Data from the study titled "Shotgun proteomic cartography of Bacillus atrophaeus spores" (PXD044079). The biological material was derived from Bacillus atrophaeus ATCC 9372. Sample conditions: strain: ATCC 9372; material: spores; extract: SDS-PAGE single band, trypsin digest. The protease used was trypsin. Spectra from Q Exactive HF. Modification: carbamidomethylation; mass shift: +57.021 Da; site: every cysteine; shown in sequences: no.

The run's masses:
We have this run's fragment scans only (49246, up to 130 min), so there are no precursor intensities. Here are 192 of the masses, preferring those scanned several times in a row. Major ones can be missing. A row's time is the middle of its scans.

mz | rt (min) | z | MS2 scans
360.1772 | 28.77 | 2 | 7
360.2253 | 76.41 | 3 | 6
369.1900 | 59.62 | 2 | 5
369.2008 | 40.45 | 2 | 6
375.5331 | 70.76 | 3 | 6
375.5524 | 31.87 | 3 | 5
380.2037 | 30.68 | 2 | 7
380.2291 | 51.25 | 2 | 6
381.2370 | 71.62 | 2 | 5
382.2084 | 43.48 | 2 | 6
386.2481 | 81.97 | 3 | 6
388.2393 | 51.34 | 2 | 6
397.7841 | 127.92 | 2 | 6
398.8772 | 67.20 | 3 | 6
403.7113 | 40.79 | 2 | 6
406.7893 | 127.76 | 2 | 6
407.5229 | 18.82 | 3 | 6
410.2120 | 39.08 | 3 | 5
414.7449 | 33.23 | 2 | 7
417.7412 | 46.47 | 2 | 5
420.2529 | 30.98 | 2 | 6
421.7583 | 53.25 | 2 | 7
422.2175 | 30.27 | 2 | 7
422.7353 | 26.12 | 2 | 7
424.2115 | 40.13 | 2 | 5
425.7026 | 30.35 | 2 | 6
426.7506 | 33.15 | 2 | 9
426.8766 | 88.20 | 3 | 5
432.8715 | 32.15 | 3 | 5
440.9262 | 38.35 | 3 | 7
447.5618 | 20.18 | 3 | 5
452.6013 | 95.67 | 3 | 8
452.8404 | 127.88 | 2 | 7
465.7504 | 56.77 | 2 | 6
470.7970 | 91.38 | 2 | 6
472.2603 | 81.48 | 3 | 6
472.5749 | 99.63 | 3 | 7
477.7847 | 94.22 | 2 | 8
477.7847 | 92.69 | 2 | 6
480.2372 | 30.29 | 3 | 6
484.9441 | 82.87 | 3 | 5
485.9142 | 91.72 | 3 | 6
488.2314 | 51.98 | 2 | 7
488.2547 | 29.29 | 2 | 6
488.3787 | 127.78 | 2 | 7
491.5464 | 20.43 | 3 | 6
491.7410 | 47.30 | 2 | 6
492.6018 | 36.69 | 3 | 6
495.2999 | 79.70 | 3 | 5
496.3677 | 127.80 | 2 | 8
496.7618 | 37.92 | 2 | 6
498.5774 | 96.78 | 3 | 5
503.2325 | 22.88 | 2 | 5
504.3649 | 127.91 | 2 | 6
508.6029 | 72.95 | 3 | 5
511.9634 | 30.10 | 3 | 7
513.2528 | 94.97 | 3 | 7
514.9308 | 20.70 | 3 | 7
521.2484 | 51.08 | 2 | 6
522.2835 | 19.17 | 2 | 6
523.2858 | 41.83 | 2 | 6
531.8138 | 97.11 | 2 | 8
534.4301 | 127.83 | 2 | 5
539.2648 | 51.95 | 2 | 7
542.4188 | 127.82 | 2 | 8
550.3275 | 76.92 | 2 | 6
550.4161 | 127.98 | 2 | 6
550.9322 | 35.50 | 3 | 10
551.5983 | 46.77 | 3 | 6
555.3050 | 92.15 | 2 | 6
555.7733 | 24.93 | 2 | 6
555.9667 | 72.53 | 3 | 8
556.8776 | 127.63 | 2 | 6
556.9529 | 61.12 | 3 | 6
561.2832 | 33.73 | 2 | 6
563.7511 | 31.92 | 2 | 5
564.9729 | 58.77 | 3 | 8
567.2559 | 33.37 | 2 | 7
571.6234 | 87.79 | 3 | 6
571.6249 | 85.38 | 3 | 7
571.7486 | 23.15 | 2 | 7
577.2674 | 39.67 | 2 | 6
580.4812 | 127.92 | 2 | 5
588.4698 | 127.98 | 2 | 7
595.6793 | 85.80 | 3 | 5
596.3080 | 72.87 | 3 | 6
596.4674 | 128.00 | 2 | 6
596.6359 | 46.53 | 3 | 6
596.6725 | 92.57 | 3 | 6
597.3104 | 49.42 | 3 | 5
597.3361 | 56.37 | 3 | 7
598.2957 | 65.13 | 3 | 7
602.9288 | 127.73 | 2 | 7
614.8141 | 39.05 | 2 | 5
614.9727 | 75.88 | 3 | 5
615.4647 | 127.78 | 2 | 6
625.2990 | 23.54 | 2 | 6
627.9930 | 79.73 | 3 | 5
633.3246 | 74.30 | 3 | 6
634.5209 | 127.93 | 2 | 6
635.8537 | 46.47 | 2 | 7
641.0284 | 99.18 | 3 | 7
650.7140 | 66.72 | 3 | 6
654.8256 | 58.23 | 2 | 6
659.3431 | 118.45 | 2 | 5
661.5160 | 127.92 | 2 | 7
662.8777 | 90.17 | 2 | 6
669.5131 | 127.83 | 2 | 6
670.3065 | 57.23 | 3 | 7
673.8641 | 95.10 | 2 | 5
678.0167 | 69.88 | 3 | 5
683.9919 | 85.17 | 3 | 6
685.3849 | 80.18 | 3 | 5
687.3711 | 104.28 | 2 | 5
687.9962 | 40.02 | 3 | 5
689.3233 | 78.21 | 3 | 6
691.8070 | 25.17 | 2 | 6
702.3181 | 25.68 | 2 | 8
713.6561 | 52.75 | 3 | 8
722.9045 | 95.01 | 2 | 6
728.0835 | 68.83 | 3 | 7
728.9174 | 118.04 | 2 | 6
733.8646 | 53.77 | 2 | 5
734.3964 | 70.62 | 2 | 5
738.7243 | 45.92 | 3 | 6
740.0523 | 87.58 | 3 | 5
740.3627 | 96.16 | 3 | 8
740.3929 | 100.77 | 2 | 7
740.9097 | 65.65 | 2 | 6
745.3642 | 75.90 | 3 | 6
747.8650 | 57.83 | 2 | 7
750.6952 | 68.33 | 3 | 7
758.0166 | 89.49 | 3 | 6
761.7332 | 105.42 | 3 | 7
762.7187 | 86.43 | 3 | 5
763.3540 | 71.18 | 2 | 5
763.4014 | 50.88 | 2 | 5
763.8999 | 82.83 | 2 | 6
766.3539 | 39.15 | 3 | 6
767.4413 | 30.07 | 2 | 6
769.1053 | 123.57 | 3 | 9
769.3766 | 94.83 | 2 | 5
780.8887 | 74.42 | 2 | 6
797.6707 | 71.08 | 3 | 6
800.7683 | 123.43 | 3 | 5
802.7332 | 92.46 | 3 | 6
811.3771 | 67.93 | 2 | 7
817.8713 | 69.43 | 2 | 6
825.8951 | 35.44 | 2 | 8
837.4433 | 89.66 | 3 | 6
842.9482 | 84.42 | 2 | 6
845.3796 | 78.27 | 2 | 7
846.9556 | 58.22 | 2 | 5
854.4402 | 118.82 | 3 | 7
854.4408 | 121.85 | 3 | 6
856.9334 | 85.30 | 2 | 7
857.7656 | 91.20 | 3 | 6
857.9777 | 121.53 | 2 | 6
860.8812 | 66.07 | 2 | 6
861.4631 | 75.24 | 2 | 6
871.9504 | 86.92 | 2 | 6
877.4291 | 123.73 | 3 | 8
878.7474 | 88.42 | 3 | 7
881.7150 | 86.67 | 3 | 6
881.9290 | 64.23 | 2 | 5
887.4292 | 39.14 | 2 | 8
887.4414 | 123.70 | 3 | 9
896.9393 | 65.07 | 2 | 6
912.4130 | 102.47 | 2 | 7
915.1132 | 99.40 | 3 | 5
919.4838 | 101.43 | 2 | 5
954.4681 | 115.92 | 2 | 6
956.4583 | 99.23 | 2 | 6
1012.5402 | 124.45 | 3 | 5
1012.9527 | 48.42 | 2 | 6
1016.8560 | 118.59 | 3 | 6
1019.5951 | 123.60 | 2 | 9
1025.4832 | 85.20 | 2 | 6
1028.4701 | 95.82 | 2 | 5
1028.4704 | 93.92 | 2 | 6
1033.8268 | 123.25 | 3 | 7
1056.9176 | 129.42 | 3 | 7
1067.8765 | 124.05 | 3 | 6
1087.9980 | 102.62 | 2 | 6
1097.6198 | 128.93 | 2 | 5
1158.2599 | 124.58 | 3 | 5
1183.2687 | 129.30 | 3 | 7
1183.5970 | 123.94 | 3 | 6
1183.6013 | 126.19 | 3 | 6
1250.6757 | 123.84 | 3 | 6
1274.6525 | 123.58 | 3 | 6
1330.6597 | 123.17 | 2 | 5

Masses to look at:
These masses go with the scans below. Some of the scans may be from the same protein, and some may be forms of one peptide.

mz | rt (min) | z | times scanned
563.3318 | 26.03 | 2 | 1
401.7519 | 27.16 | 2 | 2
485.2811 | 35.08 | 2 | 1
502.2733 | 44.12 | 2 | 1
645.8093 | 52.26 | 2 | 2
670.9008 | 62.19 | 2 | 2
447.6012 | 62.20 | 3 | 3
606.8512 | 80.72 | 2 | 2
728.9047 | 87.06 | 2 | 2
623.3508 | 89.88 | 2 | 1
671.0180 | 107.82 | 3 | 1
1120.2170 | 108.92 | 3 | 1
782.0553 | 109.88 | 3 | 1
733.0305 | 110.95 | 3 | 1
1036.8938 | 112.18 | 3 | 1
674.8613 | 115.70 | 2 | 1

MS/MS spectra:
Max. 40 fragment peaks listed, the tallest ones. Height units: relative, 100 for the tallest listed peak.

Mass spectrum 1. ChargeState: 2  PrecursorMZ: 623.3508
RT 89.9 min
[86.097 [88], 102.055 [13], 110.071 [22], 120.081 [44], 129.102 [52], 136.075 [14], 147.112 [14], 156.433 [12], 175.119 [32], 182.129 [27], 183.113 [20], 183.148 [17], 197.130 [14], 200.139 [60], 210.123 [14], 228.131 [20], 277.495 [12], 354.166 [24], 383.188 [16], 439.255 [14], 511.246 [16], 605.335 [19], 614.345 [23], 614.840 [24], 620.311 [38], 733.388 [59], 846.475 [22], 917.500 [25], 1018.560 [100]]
Peptide: QVTAIINFSPR [very high]
Protein: Molecular chaperone (BATR1942_08190, A0ABM5LX83)
Assigned peaks:
[86.097 [88] (imm L/I), 102.055 [13] (?), 110.071 [22] (?), 120.081 [44] (imm F), 129.102 [52] (?), 136.075 [14] (?), 147.112 [14] (?), 156.433 [12] (?), 175.119 [32] (y1), 182.129 [27] (?), 183.113 [20] (?), 183.148 [17] (?), 197.130 [14] (?), 200.139 [60] (a2), 210.123 [14] (b2-H2O), 228.131 [20] (b2), 277.495 [12] (?), 354.166 [24] (?), 383.188 [16] (b4-NH3), 439.255 [14] (?), 511.246 [16] (?), 605.335 [19] (?), 614.345 [23] (p-H2O++), 614.840 [24] (p-NH3++), 620.311 [38] (y5), 733.388 [59] (y6), 846.475 [22] (y7), 917.500 [25] (y8), 1018.560 [100] (y9)]

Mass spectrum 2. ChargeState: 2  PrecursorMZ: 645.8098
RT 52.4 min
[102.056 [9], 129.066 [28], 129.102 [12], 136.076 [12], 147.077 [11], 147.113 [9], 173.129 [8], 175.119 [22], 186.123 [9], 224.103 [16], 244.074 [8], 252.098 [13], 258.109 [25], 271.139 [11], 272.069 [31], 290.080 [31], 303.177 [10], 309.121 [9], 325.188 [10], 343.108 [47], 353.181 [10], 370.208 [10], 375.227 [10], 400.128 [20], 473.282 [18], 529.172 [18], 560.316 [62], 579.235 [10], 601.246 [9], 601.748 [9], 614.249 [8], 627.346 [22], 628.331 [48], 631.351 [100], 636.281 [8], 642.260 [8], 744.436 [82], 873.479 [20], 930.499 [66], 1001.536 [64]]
Peptide: ECAGELASGIQR [very high]
Protein: Putative competence-damage inducible protein (cinA, A0ABM5LWH1)
Assigned peaks:
[102.056 [9] (a1), 129.066 [28] (internal-AG), 129.102 [12] (?), 136.076 [12] (?), 147.077 [11] (?), 147.113 [9] (?), 173.129 [8] (?), 175.119 [22] (y1), 186.123 [9] (?), 224.103 [16] (?), 244.074 [8] (?), 252.098 [13] (?), 258.109 [25] (internal-AGE), 271.139 [11] (?), 272.069 [31] (b2-H2O), 290.080 [31] (b2), 303.177 [10] (y2), 309.121 [9] (?), 325.188 [10] (?), 343.108 [47] (b3-H2O), 353.181 [10] (?), 370.208 [10] (?), 375.227 [10] (?), 400.128 [20] (b4-H2O), 473.282 [18] (y4), 529.172 [18] (b5-H2O), 560.316 [62] (y5), 579.235 [10] (?), 601.246 [9] (?), 601.748 [9] (?), 614.249 [8] (?), 627.346 [22] (?), 628.331 [48] (?), 631.351 [100] (y6), 636.281 [8] (?), 642.260 [8] (b6-H2O), 744.436 [82] (y7), 873.479 [20] (y8), 930.499 [66] (y9), 1001.536 [64] (y10)]

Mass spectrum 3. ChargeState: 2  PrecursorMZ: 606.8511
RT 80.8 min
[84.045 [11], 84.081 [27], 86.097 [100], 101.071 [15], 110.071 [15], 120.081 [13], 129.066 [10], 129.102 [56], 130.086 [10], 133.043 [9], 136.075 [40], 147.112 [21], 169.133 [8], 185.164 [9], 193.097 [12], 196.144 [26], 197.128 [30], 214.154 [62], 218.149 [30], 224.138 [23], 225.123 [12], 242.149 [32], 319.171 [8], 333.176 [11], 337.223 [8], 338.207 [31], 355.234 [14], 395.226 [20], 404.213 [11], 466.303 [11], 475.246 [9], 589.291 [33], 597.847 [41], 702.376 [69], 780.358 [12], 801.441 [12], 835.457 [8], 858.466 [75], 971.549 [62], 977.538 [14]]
Peptide: QLLGVINAADAK [very high]
Protein: Quaternary amine transport ATP-binding protein (BATR1942_20135, A0ABM5M468)
Assigned peaks:
[84.045 [11] (imm Q-NH3), 84.081 [27] (imm K-NH3), 86.097 [100] (imm L/I), 101.071 [15] (a1), 110.071 [15] (?), 120.081 [13] (?), 129.066 [10] (?), 129.102 [56] (y1-H2O), 130.086 [10] (y1-NH3), 133.043 [9] (?), 136.075 [40] (?), 147.112 [21] (y1), 169.133 [8] (?), 185.164 [9] (?), 193.097 [12] (?), 196.144 [26] (?), 197.128 [30] (?), 214.154 [62] (a2), 218.149 [30] (y2), 224.138 [23] (b2-H2O), 225.123 [12] (b2-NH3), 242.149 [32] (b2), 319.171 [8] (?), 333.176 [11] (y3), 337.223 [8] (b3-H2O), 338.207 [31] (b3-NH3), 355.234 [14] (b3), 395.226 [20] (b4-NH3), 404.213 [11] (y4), 466.303 [11] (?), 475.246 [9] (y5), 589.291 [33] (y6), 597.847 [41] (p-H2O++), 702.376 [69] (y7), 780.358 [12] (?), 801.441 [12] (y8), 835.457 [8] (?), 858.466 [75] (y9), 971.549 [62] (y10), 977.538 [14] (b10-H2O)]

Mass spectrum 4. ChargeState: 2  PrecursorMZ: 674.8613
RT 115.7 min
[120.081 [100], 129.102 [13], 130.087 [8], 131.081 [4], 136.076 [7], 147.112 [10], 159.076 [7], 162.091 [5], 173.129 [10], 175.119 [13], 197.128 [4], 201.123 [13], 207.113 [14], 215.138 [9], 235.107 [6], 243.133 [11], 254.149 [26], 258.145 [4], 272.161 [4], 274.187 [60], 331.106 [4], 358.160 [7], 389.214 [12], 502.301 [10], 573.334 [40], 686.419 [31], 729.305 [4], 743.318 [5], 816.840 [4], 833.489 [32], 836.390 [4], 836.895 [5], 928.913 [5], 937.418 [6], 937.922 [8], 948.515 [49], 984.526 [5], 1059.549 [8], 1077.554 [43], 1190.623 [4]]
Peptide: ASIEDFLALDVR [very high]
Protein: Molecular chaperone (BATR1942_08190, A0ABM5LX83)
Assigned peaks:
[120.081 [100] (imm F), 129.102 [13] (?), 130.087 [8] (?), 131.081 [4] (a2), 136.076 [7] (?), 147.112 [10] (?), 159.076 [7] (b2), 162.091 [5] (?), 173.129 [10] (internal-SI-CO), 175.119 [13] (y1), 197.128 [4] (?), 201.123 [13] (internal-SI), 207.113 [14] (?), 215.138 [9] (internal-IE-CO), 235.107 [6] (?), 243.133 [11] (internal-IE), 254.149 [26] (b3-H2O), 258.145 [4] (?), 272.161 [4] (b3), 274.187 [60] (y2), 331.106 [4] (?), 358.160 [7] (internal-IED), 389.214 [12] (y3), 502.301 [10] (y4), 573.334 [40] (y5), 686.419 [31] (y6), 729.305 [4] (?), 743.318 [5] (?), 816.840 [4] (?), 833.489 [32] (y7), 836.390 [4] (?), 836.895 [5] (?), 928.913 [5] (?), 937.418 [6] (?), 937.922 [8] (?), 948.515 [49] (y8), 984.526 [5] (?), 1059.549 [8] (y9-H2O), 1077.554 [43] (y9), 1190.623 [4] (?)]

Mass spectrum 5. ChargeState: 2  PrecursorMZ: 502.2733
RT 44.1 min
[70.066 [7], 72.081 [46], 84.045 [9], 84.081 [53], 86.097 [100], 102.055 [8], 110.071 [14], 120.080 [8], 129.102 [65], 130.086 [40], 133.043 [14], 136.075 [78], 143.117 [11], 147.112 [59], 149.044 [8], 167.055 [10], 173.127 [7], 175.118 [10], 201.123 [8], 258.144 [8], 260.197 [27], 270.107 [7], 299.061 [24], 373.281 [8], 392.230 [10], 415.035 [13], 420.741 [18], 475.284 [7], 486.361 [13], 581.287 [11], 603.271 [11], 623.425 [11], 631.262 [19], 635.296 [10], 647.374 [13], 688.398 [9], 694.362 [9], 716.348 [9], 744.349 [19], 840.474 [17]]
Peptide: YGCHLILK [very high]
Protein: Putative competence-damage inducible protein (cinA, A0ABM5LWH1)
Assigned peaks:
[70.066 [7] (?), 72.081 [46] (?), 84.045 [9] (?), 84.081 [53] (imm K-NH3), 86.097 [100] (imm L/I), 102.055 [8] (?), 110.071 [14] (imm H), 120.080 [8] (?), 129.102 [65] (y1-H2O), 130.086 [40] (y1-NH3), 133.043 [14] (imm C(cam)), 136.075 [78] (imm Y), 143.117 [11] (?), 147.112 [59] (y1), 149.044 [8] (?), 167.055 [10] (?), 173.127 [7] (?), 175.118 [10] (?), 201.123 [8] (?), 258.144 [8] (?), 260.197 [27] (y2), 270.107 [7] (?), 299.061 [24] (?), 373.281 [8] (y3), 392.230 [10] (y6++), 415.035 [13] (?), 420.741 [18] (y7++), 475.284 [7] (?), 486.361 [13] (y4), 581.287 [11] (?), 603.271 [11] (a5), 623.425 [11] (y5), 631.262 [19] (b5), 635.296 [10] (?), 647.374 [13] (?), 688.398 [9] (?), 694.362 [9] (?), 716.348 [9] (?), 744.349 [19] (b6), 840.474 [17] (y7)]

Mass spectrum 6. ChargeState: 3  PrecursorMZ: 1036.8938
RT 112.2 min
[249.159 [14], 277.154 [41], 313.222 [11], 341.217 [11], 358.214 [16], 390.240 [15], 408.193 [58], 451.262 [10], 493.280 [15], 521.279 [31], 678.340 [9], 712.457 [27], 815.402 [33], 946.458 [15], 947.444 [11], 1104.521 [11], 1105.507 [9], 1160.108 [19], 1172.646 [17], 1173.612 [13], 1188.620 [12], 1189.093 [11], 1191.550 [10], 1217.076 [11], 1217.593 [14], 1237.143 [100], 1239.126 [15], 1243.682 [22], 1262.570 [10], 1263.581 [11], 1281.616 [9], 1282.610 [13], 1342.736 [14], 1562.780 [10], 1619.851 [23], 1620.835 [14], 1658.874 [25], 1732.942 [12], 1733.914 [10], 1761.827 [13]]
Peptide: LYMLLPGPPSELHPMFENEAKPLLLEK selected as M+2 [high]
Protein: Putative competence-damage inducible protein (cinA, A0ABM5LWH1)
Assigned peaks:
[249.159 [14] (a2), 277.154 [41] (b2), 313.222 [11] (?), 341.217 [11] (?), 358.214 [16] (internal-MLL), 390.240 [15] (?), 408.193 [58] (b3), 451.262 [10] (?), 493.280 [15] (a4), 521.279 [31] (b4), 678.340 [9] (?), 712.457 [27] (y6), 815.402 [33] (?), 946.458 [15] (?), 947.444 [11] (?), 1104.521 [11] (?), 1105.507 [9] (?), 1160.108 [19] (y20++), 1172.646 [17] (?), 1173.612 [13] (?), 1188.620 [12] (y21++), 1189.093 [11] (b21-H2O++), 1191.550 [10] (?), 1217.076 [11] (?), 1217.593 [14] (?), 1237.143 [100] (y22++), 1239.126 [15] (?), 1243.682 [22] (?), 1262.570 [10] (?), 1263.581 [11] (?), 1281.616 [9] (?), 1282.610 [13] (?), 1342.736 [14] (?), 1562.780 [10] (?), 1619.851 [23] (?), 1620.835 [14] (?), 1658.874 [25] (y14), 1732.942 [12] (?), 1733.914 [10] (?), 1761.827 [13] (?)]

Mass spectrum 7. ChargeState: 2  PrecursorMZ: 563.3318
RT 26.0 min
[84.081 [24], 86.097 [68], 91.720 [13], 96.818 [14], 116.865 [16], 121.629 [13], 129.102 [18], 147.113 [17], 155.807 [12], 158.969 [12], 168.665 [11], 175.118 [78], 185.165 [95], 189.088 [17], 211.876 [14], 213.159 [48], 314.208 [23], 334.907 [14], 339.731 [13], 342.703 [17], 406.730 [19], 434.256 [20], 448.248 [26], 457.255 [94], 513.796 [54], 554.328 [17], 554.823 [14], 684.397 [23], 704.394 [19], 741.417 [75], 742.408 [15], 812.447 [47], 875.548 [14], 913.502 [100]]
Peptide: VLTAGHIMKR [very high]
Protein: Quaternary amine transport ATP-binding protein (BATR1942_20135, A0ABM5M468)
Assigned peaks:
[84.081 [24] (imm K-NH3), 86.097 [68] (imm L/I), 91.720 [13] (?), 96.818 [14] (?), 116.865 [16] (?), 121.629 [13] (?), 129.102 [18] (?), 147.113 [17] (?), 155.807 [12] (?), 158.969 [12] (?), 168.665 [11] (?), 175.118 [78] (y1), 185.165 [95] (a2), 189.088 [17] (?), 211.876 [14] (?), 213.159 [48] (b2), 314.208 [23] (b3), 334.907 [14] (?), 339.731 [13] (?), 342.703 [17] (y5++), 406.730 [19] (y7++), 434.256 [20] (y3), 448.248 [26] (y8-H2O++), 457.255 [94] (y8++), 513.796 [54] (y9++), 554.328 [17] (p-H2O++), 554.823 [14] (p-NH3++), 684.397 [23] (y5), 704.394 [19] (?), 741.417 [75] (y6), 742.408 [15] (?), 812.447 [47] (y7), 875.548 [14] (?), 913.502 [100] (y8)]

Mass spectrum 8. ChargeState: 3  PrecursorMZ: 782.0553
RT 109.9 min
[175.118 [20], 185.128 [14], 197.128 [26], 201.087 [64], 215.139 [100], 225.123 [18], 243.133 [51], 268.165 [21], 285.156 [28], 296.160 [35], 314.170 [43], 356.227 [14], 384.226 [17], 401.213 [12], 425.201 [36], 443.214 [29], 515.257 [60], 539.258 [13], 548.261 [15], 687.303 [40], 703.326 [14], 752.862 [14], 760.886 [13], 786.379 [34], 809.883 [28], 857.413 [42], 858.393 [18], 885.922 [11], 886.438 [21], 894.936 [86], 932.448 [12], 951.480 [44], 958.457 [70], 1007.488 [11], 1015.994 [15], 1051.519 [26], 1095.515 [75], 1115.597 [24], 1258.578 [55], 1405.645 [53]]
Peptide: ELAEIGINVFYHTAVGDNPER [very high]
Protein: Putative competence-damage inducible protein (cinA, A0ABM5LWH1)
Assigned peaks:
[175.118 [20] (y1), 185.128 [14] (internal-LA), 197.128 [26] (?), 201.087 [64] (internal-AE), 215.139 [100] (a2), 225.123 [18] (b2-H2O), 243.133 [51] (b2), 268.165 [21] (?), 285.156 [28] (internal-GIN), 296.160 [35] (b3-H2O), 314.170 [43] (b3), 356.227 [14] (?), 384.226 [17] (internal-GINV), 401.213 [12] (y3), 425.201 [36] (b4-H2O), 443.214 [29] (b4), 515.257 [60] (y4), 539.258 [13] (y10-H2O++), 548.261 [15] (y10++), 687.303 [40] (y6), 703.326 [14] (y12++), 752.862 [14] (y13++), 760.886 [13] (?), 786.379 [34] (y7), 809.883 [28] (y14++), 857.413 [42] (y8), 858.393 [18] (?), 885.922 [11] (y16-H2O++), 886.438 [21] (?), 894.936 [86] (y16++), 932.448 [12] (?), 951.480 [44] (y17++), 958.457 [70] (y9), 1007.488 [11] (y18-NH3++), 1015.994 [15] (y18++), 1051.519 [26] (y19++), 1095.515 [75] (y10), 1115.597 [24] (?), 1258.578 [55] (y11), 1405.645 [53] (y12)]

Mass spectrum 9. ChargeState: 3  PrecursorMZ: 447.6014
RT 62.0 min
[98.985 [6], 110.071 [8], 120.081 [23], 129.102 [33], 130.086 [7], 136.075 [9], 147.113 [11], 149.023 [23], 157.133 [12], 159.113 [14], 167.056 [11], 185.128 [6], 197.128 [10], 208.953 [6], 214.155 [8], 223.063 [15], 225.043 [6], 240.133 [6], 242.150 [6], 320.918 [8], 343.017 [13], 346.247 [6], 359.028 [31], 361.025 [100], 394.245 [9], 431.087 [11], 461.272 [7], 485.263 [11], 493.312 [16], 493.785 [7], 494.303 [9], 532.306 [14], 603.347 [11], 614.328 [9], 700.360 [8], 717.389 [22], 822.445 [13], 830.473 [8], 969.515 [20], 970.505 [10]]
Against scan 3, the neutral mass is about 128.09 Da heavier. Recurring here: that scan's b2 and y1. Moved by the same mass: that scan's y2 to 346.247 (y3 here), y3 to 461.272 (y4 here), y4 to 532.306 (y5 here), y5 to 603.347 (y6 here), y6 to 717.389 (y7 here).
Peptide: QLLGVINAADAKK [very high]
Protein: Quaternary amine transport ATP-binding protein (BATR1942_20135, A0ABM5M468)
Assigned peaks:
[98.985 [6] (?), 110.071 [8] (?), 120.081 [23] (?), 129.102 [33] (y1-H2O), 130.086 [7] (y1-NH3), 136.075 [9] (?), 147.113 [11] (y1), 149.023 [23] (?), 157.133 [12] (?), 159.113 [14] (?), 167.056 [11] (?), 185.128 [6] (?), 197.128 [10] (?), 208.953 [6] (?), 214.155 [8] (a2), 223.063 [15] (?), 225.043 [6] (?), 240.133 [6] (?), 242.150 [6] (b2), 320.918 [8] (?), 343.017 [13] (?), 346.247 [6] (y3), 359.028 [31] (?), 361.025 [100] (?), 394.245 [9] (b4-H2O), 431.087 [11] (?), 461.272 [7] (y4), 485.263 [11] (?), 493.312 [16] (b5-H2O), 493.785 [7] (y10++), 494.303 [9] (?), 532.306 [14] (y5), 603.347 [11] (y6), 614.328 [9] (?), 700.360 [8] (y7-NH3), 717.389 [22] (y7), 822.445 [13] (?), 830.473 [8] (y8), 969.515 [20] (?), 970.505 [10] (?)]

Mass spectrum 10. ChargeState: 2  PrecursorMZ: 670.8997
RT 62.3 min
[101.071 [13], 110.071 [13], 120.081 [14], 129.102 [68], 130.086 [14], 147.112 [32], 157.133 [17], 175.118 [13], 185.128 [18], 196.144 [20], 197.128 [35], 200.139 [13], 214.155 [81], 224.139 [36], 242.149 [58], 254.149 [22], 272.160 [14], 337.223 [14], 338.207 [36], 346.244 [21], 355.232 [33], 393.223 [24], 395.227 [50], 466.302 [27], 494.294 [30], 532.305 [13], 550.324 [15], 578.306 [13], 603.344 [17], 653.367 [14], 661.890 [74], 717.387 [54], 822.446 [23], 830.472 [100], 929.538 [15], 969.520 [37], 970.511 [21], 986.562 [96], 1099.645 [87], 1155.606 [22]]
The same neutral mass as scan 9, in a different charge state and at about the same time. The peaks in common include that scan's b2, y1, y3, y5, y6, y7 and y8.
Peptide: QLLGVINAADAKK [very high]
Protein: Quaternary amine transport ATP-binding protein (BATR1942_20135, A0ABM5M468)
Assigned peaks:
[101.071 [13] (a1), 110.071 [13] (?), 120.081 [14] (?), 129.102 [68] (y1-H2O), 130.086 [14] (y1-NH3), 147.112 [32] (y1), 157.133 [17] (?), 175.118 [13] (?), 185.128 [18] (?), 196.144 [20] (?), 197.128 [35] (?), 200.139 [13] (internal-AK), 214.155 [81] (a2), 224.139 [36] (b2-H2O), 242.149 [58] (b2), 254.149 [22] (?), 272.160 [14] (?), 337.223 [14] (b3-H2O), 338.207 [36] (b3-NH3), 346.244 [21] (y3), 355.232 [33] (b3), 393.223 [24] (?), 395.227 [50] (b4-NH3), 466.302 [27] (?), 494.294 [30] (b5-NH3), 532.305 [13] (y5), 550.324 [15] (y11++), 578.306 [13] (?), 603.344 [17] (y6), 653.367 [14] (?), 661.890 [74] (p-H2O++), 717.387 [54] (y7), 822.446 [23] (?), 830.472 [100] (y8), 929.538 [15] (y9), 969.520 [37] (?), 970.511 [21] (?), 986.562 [96] (y10), 1099.645 [87] (y11), 1155.606 [22] (?)]

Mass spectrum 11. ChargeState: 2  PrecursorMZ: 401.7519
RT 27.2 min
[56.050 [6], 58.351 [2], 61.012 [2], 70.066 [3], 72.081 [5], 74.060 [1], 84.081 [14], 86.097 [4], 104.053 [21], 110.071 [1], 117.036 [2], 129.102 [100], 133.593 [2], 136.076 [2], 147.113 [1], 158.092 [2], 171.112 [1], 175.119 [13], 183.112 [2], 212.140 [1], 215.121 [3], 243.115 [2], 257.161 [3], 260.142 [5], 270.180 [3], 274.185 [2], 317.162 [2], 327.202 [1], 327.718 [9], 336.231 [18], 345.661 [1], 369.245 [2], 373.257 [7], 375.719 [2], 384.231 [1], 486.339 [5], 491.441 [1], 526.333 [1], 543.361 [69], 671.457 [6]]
Peptide: MKGIVVR [very high]
Protein: Quaternary amine transport ATP-binding protein (BATR1942_20135, A0ABM5M468)
Assigned peaks:
[56.050 [6] (?), 58.351 [2] (?), 61.012 [2] (?), 70.066 [3] (?), 72.081 [5] (imm V), 74.060 [1] (?), 84.081 [14] (imm K-NH3), 86.097 [4] (imm L/I), 104.053 [21] (imm M), 110.071 [1] (?), 117.036 [2] (?), 129.102 [100] (?), 133.593 [2] (?), 136.076 [2] (?), 147.113 [1] (?), 158.092 [2] (y1-NH3), 171.112 [1] (internal-GI), 175.119 [13] (y1), 183.112 [2] (?), 212.140 [1] (?), 215.121 [3] (?), 243.115 [2] (b2-NH3), 257.161 [3] (y2-NH3), 260.142 [5] (b2), 270.180 [3] (internal-GIV), 274.185 [2] (y2), 317.162 [2] (b3), 327.202 [1] (?), 327.718 [9] (y6-NH3++), 336.231 [18] (y6++), 345.661 [1] (?), 369.245 [2] (?), 373.257 [7] (y3), 375.719 [2] (?), 384.231 [1] (?), 486.339 [5] (y4), 491.441 [1] (?), 526.333 [1] (y5-NH3), 543.361 [69] (y5), 671.457 [6] (y6)]

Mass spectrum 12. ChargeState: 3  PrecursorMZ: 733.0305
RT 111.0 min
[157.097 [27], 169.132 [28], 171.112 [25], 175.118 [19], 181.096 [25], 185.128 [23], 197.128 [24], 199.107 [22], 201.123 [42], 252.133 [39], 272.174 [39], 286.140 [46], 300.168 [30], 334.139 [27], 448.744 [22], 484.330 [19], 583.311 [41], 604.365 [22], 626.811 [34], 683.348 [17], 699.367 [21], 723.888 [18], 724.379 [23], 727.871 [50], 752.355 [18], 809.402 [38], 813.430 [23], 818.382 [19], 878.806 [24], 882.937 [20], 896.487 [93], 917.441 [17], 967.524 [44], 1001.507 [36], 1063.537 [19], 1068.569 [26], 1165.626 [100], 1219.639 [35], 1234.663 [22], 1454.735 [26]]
Peptide: VGEFFYGYDDTSLVKELSK [high]
Protein: Putative competence-damage inducible protein (cinA, A0ABM5LWH1)
Assigned peaks:
[157.097 [27] (b2), 169.132 [28] (?), 171.112 [25] (?), 175.118 [19] (?), 181.096 [25] (?), 185.128 [23] (?), 197.128 [24] (?), 199.107 [22] (?), 201.123 [42] (?), 252.133 [39] (?), 272.174 [39] (?), 286.140 [46] (b3), 300.168 [30] (?), 334.139 [27] (internal-GEF), 448.744 [22] (?), 484.330 [19] (?), 583.311 [41] (?), 604.365 [22] (y5), 626.811 [34] (?), 683.348 [17] (?), 699.367 [21] (y12++), 723.888 [18] (?), 724.379 [23] (?), 727.871 [50] (y13++), 752.355 [18] (?), 809.402 [38] (y14++), 813.430 [23] (?), 818.382 [19] (?), 878.806 [24] (?), 882.937 [20] (y15++), 896.487 [93] (?), 917.441 [17] (?), 967.524 [44] (?), 1001.507 [36] (?), 1063.537 [19] (?), 1068.569 [26] (?), 1165.626 [100] (?), 1219.639 [35] (?), 1234.663 [22] (?), 1454.735 [26] (y13)]

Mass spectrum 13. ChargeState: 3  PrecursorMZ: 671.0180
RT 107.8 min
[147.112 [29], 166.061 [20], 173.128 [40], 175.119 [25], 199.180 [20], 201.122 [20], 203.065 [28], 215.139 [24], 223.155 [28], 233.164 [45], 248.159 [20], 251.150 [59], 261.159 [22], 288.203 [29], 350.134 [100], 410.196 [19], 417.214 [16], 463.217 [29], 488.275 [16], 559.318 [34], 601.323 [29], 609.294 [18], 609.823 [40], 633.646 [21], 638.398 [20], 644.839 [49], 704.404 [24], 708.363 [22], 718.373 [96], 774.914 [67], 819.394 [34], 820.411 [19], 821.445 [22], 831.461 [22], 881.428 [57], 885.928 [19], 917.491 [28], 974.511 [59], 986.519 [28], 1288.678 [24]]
Peptide: SDFIIFSGGLGPTKDDLTK [very high]
Protein: Putative competence-damage inducible protein (cinA, A0ABM5LWH1)
Assigned peaks:
[147.112 [29] (y1), 166.061 [20] (?), 173.128 [40] (?), 175.119 [25] (?), 199.180 [20] (?), 201.122 [20] (?), 203.065 [28] (b2), 215.139 [24] (internal-LT), 223.155 [28] (?), 233.164 [45] (internal-FI-CO), 248.159 [20] (y2), 251.150 [59] (?), 261.159 [22] (internal-FI), 288.203 [29] (?), 350.134 [100] (b3), 410.196 [19] (?), 417.214 [16] (?), 463.217 [29] (b4), 488.275 [16] (?), 559.318 [34] (?), 601.323 [29] (y12++), 609.294 [18] (?), 609.823 [40] (?), 633.646 [21] (?), 638.398 [20] (?), 644.839 [49] (y13++), 704.404 [24] (?), 708.363 [22] (?), 718.373 [96] (y14++), 774.914 [67] (y15++), 819.394 [34] (?), 820.411 [19] (?), 821.445 [22] (?), 831.461 [22] (y16++), 881.428 [57] (?), 885.928 [19] (?), 917.491 [28] (y8), 974.511 [59] (y9), 986.519 [28] (?), 1288.678 [24] (y13)]

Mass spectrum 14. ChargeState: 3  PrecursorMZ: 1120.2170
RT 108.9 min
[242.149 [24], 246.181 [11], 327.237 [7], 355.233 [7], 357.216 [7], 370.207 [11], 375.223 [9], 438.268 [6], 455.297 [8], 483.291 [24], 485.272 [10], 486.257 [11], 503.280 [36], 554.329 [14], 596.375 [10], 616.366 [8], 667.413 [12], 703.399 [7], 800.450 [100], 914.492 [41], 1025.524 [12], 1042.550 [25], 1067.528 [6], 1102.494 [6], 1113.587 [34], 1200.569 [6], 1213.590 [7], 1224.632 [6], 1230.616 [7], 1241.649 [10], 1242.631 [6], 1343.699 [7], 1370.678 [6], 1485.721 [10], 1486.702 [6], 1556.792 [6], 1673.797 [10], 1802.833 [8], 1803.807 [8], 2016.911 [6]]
Peptide: GALIGALAGNNDYINVESTDEQAQNPSIQEVK [very high]
Protein: Quaternary amine transport ATP-binding protein (BATR1942_20135, A0ABM5M468)
Assigned peaks:
[242.149 [24] (b3), 246.181 [11] (y2), 327.237 [7] (a4), 355.233 [7] (b4), 357.216 [7] (y3-H2O), 370.207 [11] (?), 375.223 [9] (y3), 438.268 [6] (?), 455.297 [8] (a6), 483.291 [24] (b6), 485.272 [10] (y4-H2O), 486.257 [11] (y4-NH3), 503.280 [36] (y4), 554.329 [14] (?), 596.375 [10] (b7), 616.366 [8] (y5), 667.413 [12] (b8), 703.399 [7] (y6), 800.450 [100] (y7), 914.492 [41] (y8), 1025.524 [12] (y9-NH3), 1042.550 [25] (y9), 1067.528 [6] (?), 1102.494 [6] (?), 1113.587 [34] (y10), 1200.569 [6] (?), 1213.590 [7] (b13-NH3), 1224.632 [6] (y11-NH3), 1230.616 [7] (b13), 1241.649 [10] (y11), 1242.631 [6] (?), 1343.699 [7] (b14), 1370.678 [6] (y12), 1485.721 [10] (y13), 1486.702 [6] (?), 1556.792 [6] (b16), 1673.797 [10] (y15), 1802.833 [8] (y16), 1803.807 [8] (?), 2016.911 [6] (?)]

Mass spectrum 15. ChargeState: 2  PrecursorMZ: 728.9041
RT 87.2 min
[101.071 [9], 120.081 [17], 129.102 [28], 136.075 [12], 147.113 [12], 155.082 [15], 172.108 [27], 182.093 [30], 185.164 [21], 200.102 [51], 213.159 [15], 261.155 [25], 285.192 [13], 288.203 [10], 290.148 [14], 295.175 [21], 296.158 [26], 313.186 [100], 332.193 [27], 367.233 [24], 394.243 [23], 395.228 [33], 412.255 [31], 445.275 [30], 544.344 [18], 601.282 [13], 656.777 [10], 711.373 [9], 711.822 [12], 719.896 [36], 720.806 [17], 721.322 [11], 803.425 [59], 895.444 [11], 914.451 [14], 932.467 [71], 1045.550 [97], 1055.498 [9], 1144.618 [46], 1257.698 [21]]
Peptide: QALVIEGSDVLANK [very high]
Protein: Putative competence-damage inducible protein (cinA, A0ABM5LWH1)
Assigned peaks:
[101.071 [9] (a1), 120.081 [17] (?), 129.102 [28] (y1-H2O), 136.075 [12] (?), 147.113 [12] (y1), 155.082 [15] (?), 172.108 [27] (a2), 182.093 [30] (b2-H2O), 185.164 [21] (internal-LV-CO), 200.102 [51] (b2), 213.159 [15] (internal-LV), 261.155 [25] (y2), 285.192 [13] (a3), 288.203 [10] (?), 290.148 [14] (?), 295.175 [21] (b3-H2O), 296.158 [26] (b3-NH3), 313.186 [100] (b3), 332.193 [27] (y3), 367.233 [24] (?), 394.243 [23] (b4-H2O), 395.228 [33] (b4-NH3), 412.255 [31] (b4), 445.275 [30] (y4), 544.344 [18] (y5), 601.282 [13] (?), 656.777 [10] (?), 711.373 [9] (?), 711.822 [12] (?), 719.896 [36] (p-H2O++), 720.806 [17] (?), 721.322 [11] (?), 803.425 [59] (y8), 895.444 [11] (b9-H2O), 914.451 [14] (y9-H2O), 932.467 [71] (y9), 1045.550 [97] (y10), 1055.498 [9] (?), 1144.618 [46] (y11), 1257.698 [21] (y12)]

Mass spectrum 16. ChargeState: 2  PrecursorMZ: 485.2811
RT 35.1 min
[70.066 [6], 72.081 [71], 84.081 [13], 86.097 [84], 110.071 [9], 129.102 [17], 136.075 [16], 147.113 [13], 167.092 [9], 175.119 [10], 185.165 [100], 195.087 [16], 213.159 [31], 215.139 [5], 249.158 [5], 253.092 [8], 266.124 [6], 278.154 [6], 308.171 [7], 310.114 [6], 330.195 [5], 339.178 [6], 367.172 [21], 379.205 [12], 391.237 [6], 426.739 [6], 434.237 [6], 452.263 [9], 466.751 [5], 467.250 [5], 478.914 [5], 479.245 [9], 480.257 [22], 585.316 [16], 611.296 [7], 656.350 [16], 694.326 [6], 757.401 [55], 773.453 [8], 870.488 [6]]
Relative to scan 7, this peptide measures about 156.10 Da lighter. Recurring here: scan 7's b2. Shifted by that mass, divided by the ion's charge: that scan's y3 to 278.154 (y2 here), y6 to 585.316 (y5 here), y7 to 656.350 (y6 here), y8 to 757.401 (y7 here), y8++ to 379.205 (y7++ here).
Peptide: VLTAGHIMK [very high]
Protein: Quaternary amine transport ATP-binding protein (BATR1942_20135, A0ABM5M468)
Assigned peaks:
[70.066 [6] (?), 72.081 [71] (imm V), 84.081 [13] (imm K-NH3), 86.097 [84] (imm L/I), 110.071 [9] (imm H), 129.102 [17] (y1-H2O), 136.075 [16] (?), 147.113 [13] (y1), 167.092 [9] (internal-GH-CO), 175.119 [10] (?), 185.165 [100] (a2), 195.087 [16] (internal-GH), 213.159 [31] (b2), 215.139 [5] (internal-LT), 249.158 [5] (?), 253.092 [8] (?), 266.124 [6] (internal-AGH), 278.154 [6] (y2), 308.171 [7] (internal-GHI), 310.114 [6] (?), 330.195 [5] (?), 339.178 [6] (?), 367.172 [21] (internal-TAGH), 379.205 [12] (y7++), 391.237 [6] (y3), 426.739 [6] (y8-H2O++), 434.237 [6] (?), 452.263 [9] (?), 466.751 [5] (?), 467.250 [5] (?), 478.914 [5] (?), 479.245 [9] (?), 480.257 [22] (?), 585.316 [16] (y5), 611.296 [7] (?), 656.350 [16] (y6), 694.326 [6] (?), 757.401 [55] (y7), 773.453 [8] (?), 870.488 [6] (y8)]

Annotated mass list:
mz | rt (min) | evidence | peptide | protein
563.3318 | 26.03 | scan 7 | VLTAGHIMKR | Quaternary amine transport ATP-binding protein (A0ABM5M468)
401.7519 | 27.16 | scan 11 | MKGIVVR | Quaternary amine transport ATP-binding protein (A0ABM5M468)
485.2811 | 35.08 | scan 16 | VLTAGHIMK | Quaternary amine transport ATP-binding protein (A0ABM5M468)
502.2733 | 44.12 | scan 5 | YGCHLILK | cinA
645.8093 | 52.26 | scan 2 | ECAGELASGIQR | cinA
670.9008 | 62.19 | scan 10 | QLLGVINAADAKK | Quaternary amine transport ATP-binding protein (A0ABM5M468)
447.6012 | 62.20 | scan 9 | QLLGVINAADAKK | Quaternary amine transport ATP-binding protein (A0ABM5M468)
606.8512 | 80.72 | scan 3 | QLLGVINAADAK | Quaternary amine transport ATP-binding protein (A0ABM5M468)
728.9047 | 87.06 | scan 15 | QALVIEGSDVLANK | cinA
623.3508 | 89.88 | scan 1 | QVTAIINFSPR | Molecular chaperone (A0ABM5LX83)
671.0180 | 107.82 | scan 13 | SDFIIFSGGLGPTKDDLTK | cinA
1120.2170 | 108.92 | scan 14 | GALIGALAGNNDYINVESTDEQAQNPSIQEVK | Quaternary amine transport ATP-binding protein (A0ABM5M468)
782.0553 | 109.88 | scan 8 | ELAEIGINVFYHTAVGDNPER | cinA
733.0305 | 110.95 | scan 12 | VGEFFYGYDDTSLVKELSK | cinA
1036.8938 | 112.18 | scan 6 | LYMLLPGPPSELHPMFENEAKPLLLEK selected as M+2 | cinA
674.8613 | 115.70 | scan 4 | ASIEDFLALDVR | Molecular chaperone (A0ABM5LX83)

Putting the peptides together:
- Scans 1 and 4: 2 peptides of Molecular chaperone (BATR1942_08190, A0ABM5LX83). These scans cover residues 2-13 and 63-73 of its 110 residues.
- Scans 2, 5, 6, 8, 12, 13 and 15: 7 peptides of Putative competence-damage inducible protein (cinA, A0ABM5LWH1). These scans cover residues 32-52, 64-82, 121-134, 149-175, 251-269, 335-346 and 404-411 of its 416 residues.
- Scans 3, 7, 9, 10, 11, 14 and 16: 6 peptides of Quaternary amine transport ATP-binding protein (BATR1942_20135, A0ABM5M468). These scans cover residues 278-287, 320-332 and 380-418 of its 418 residues.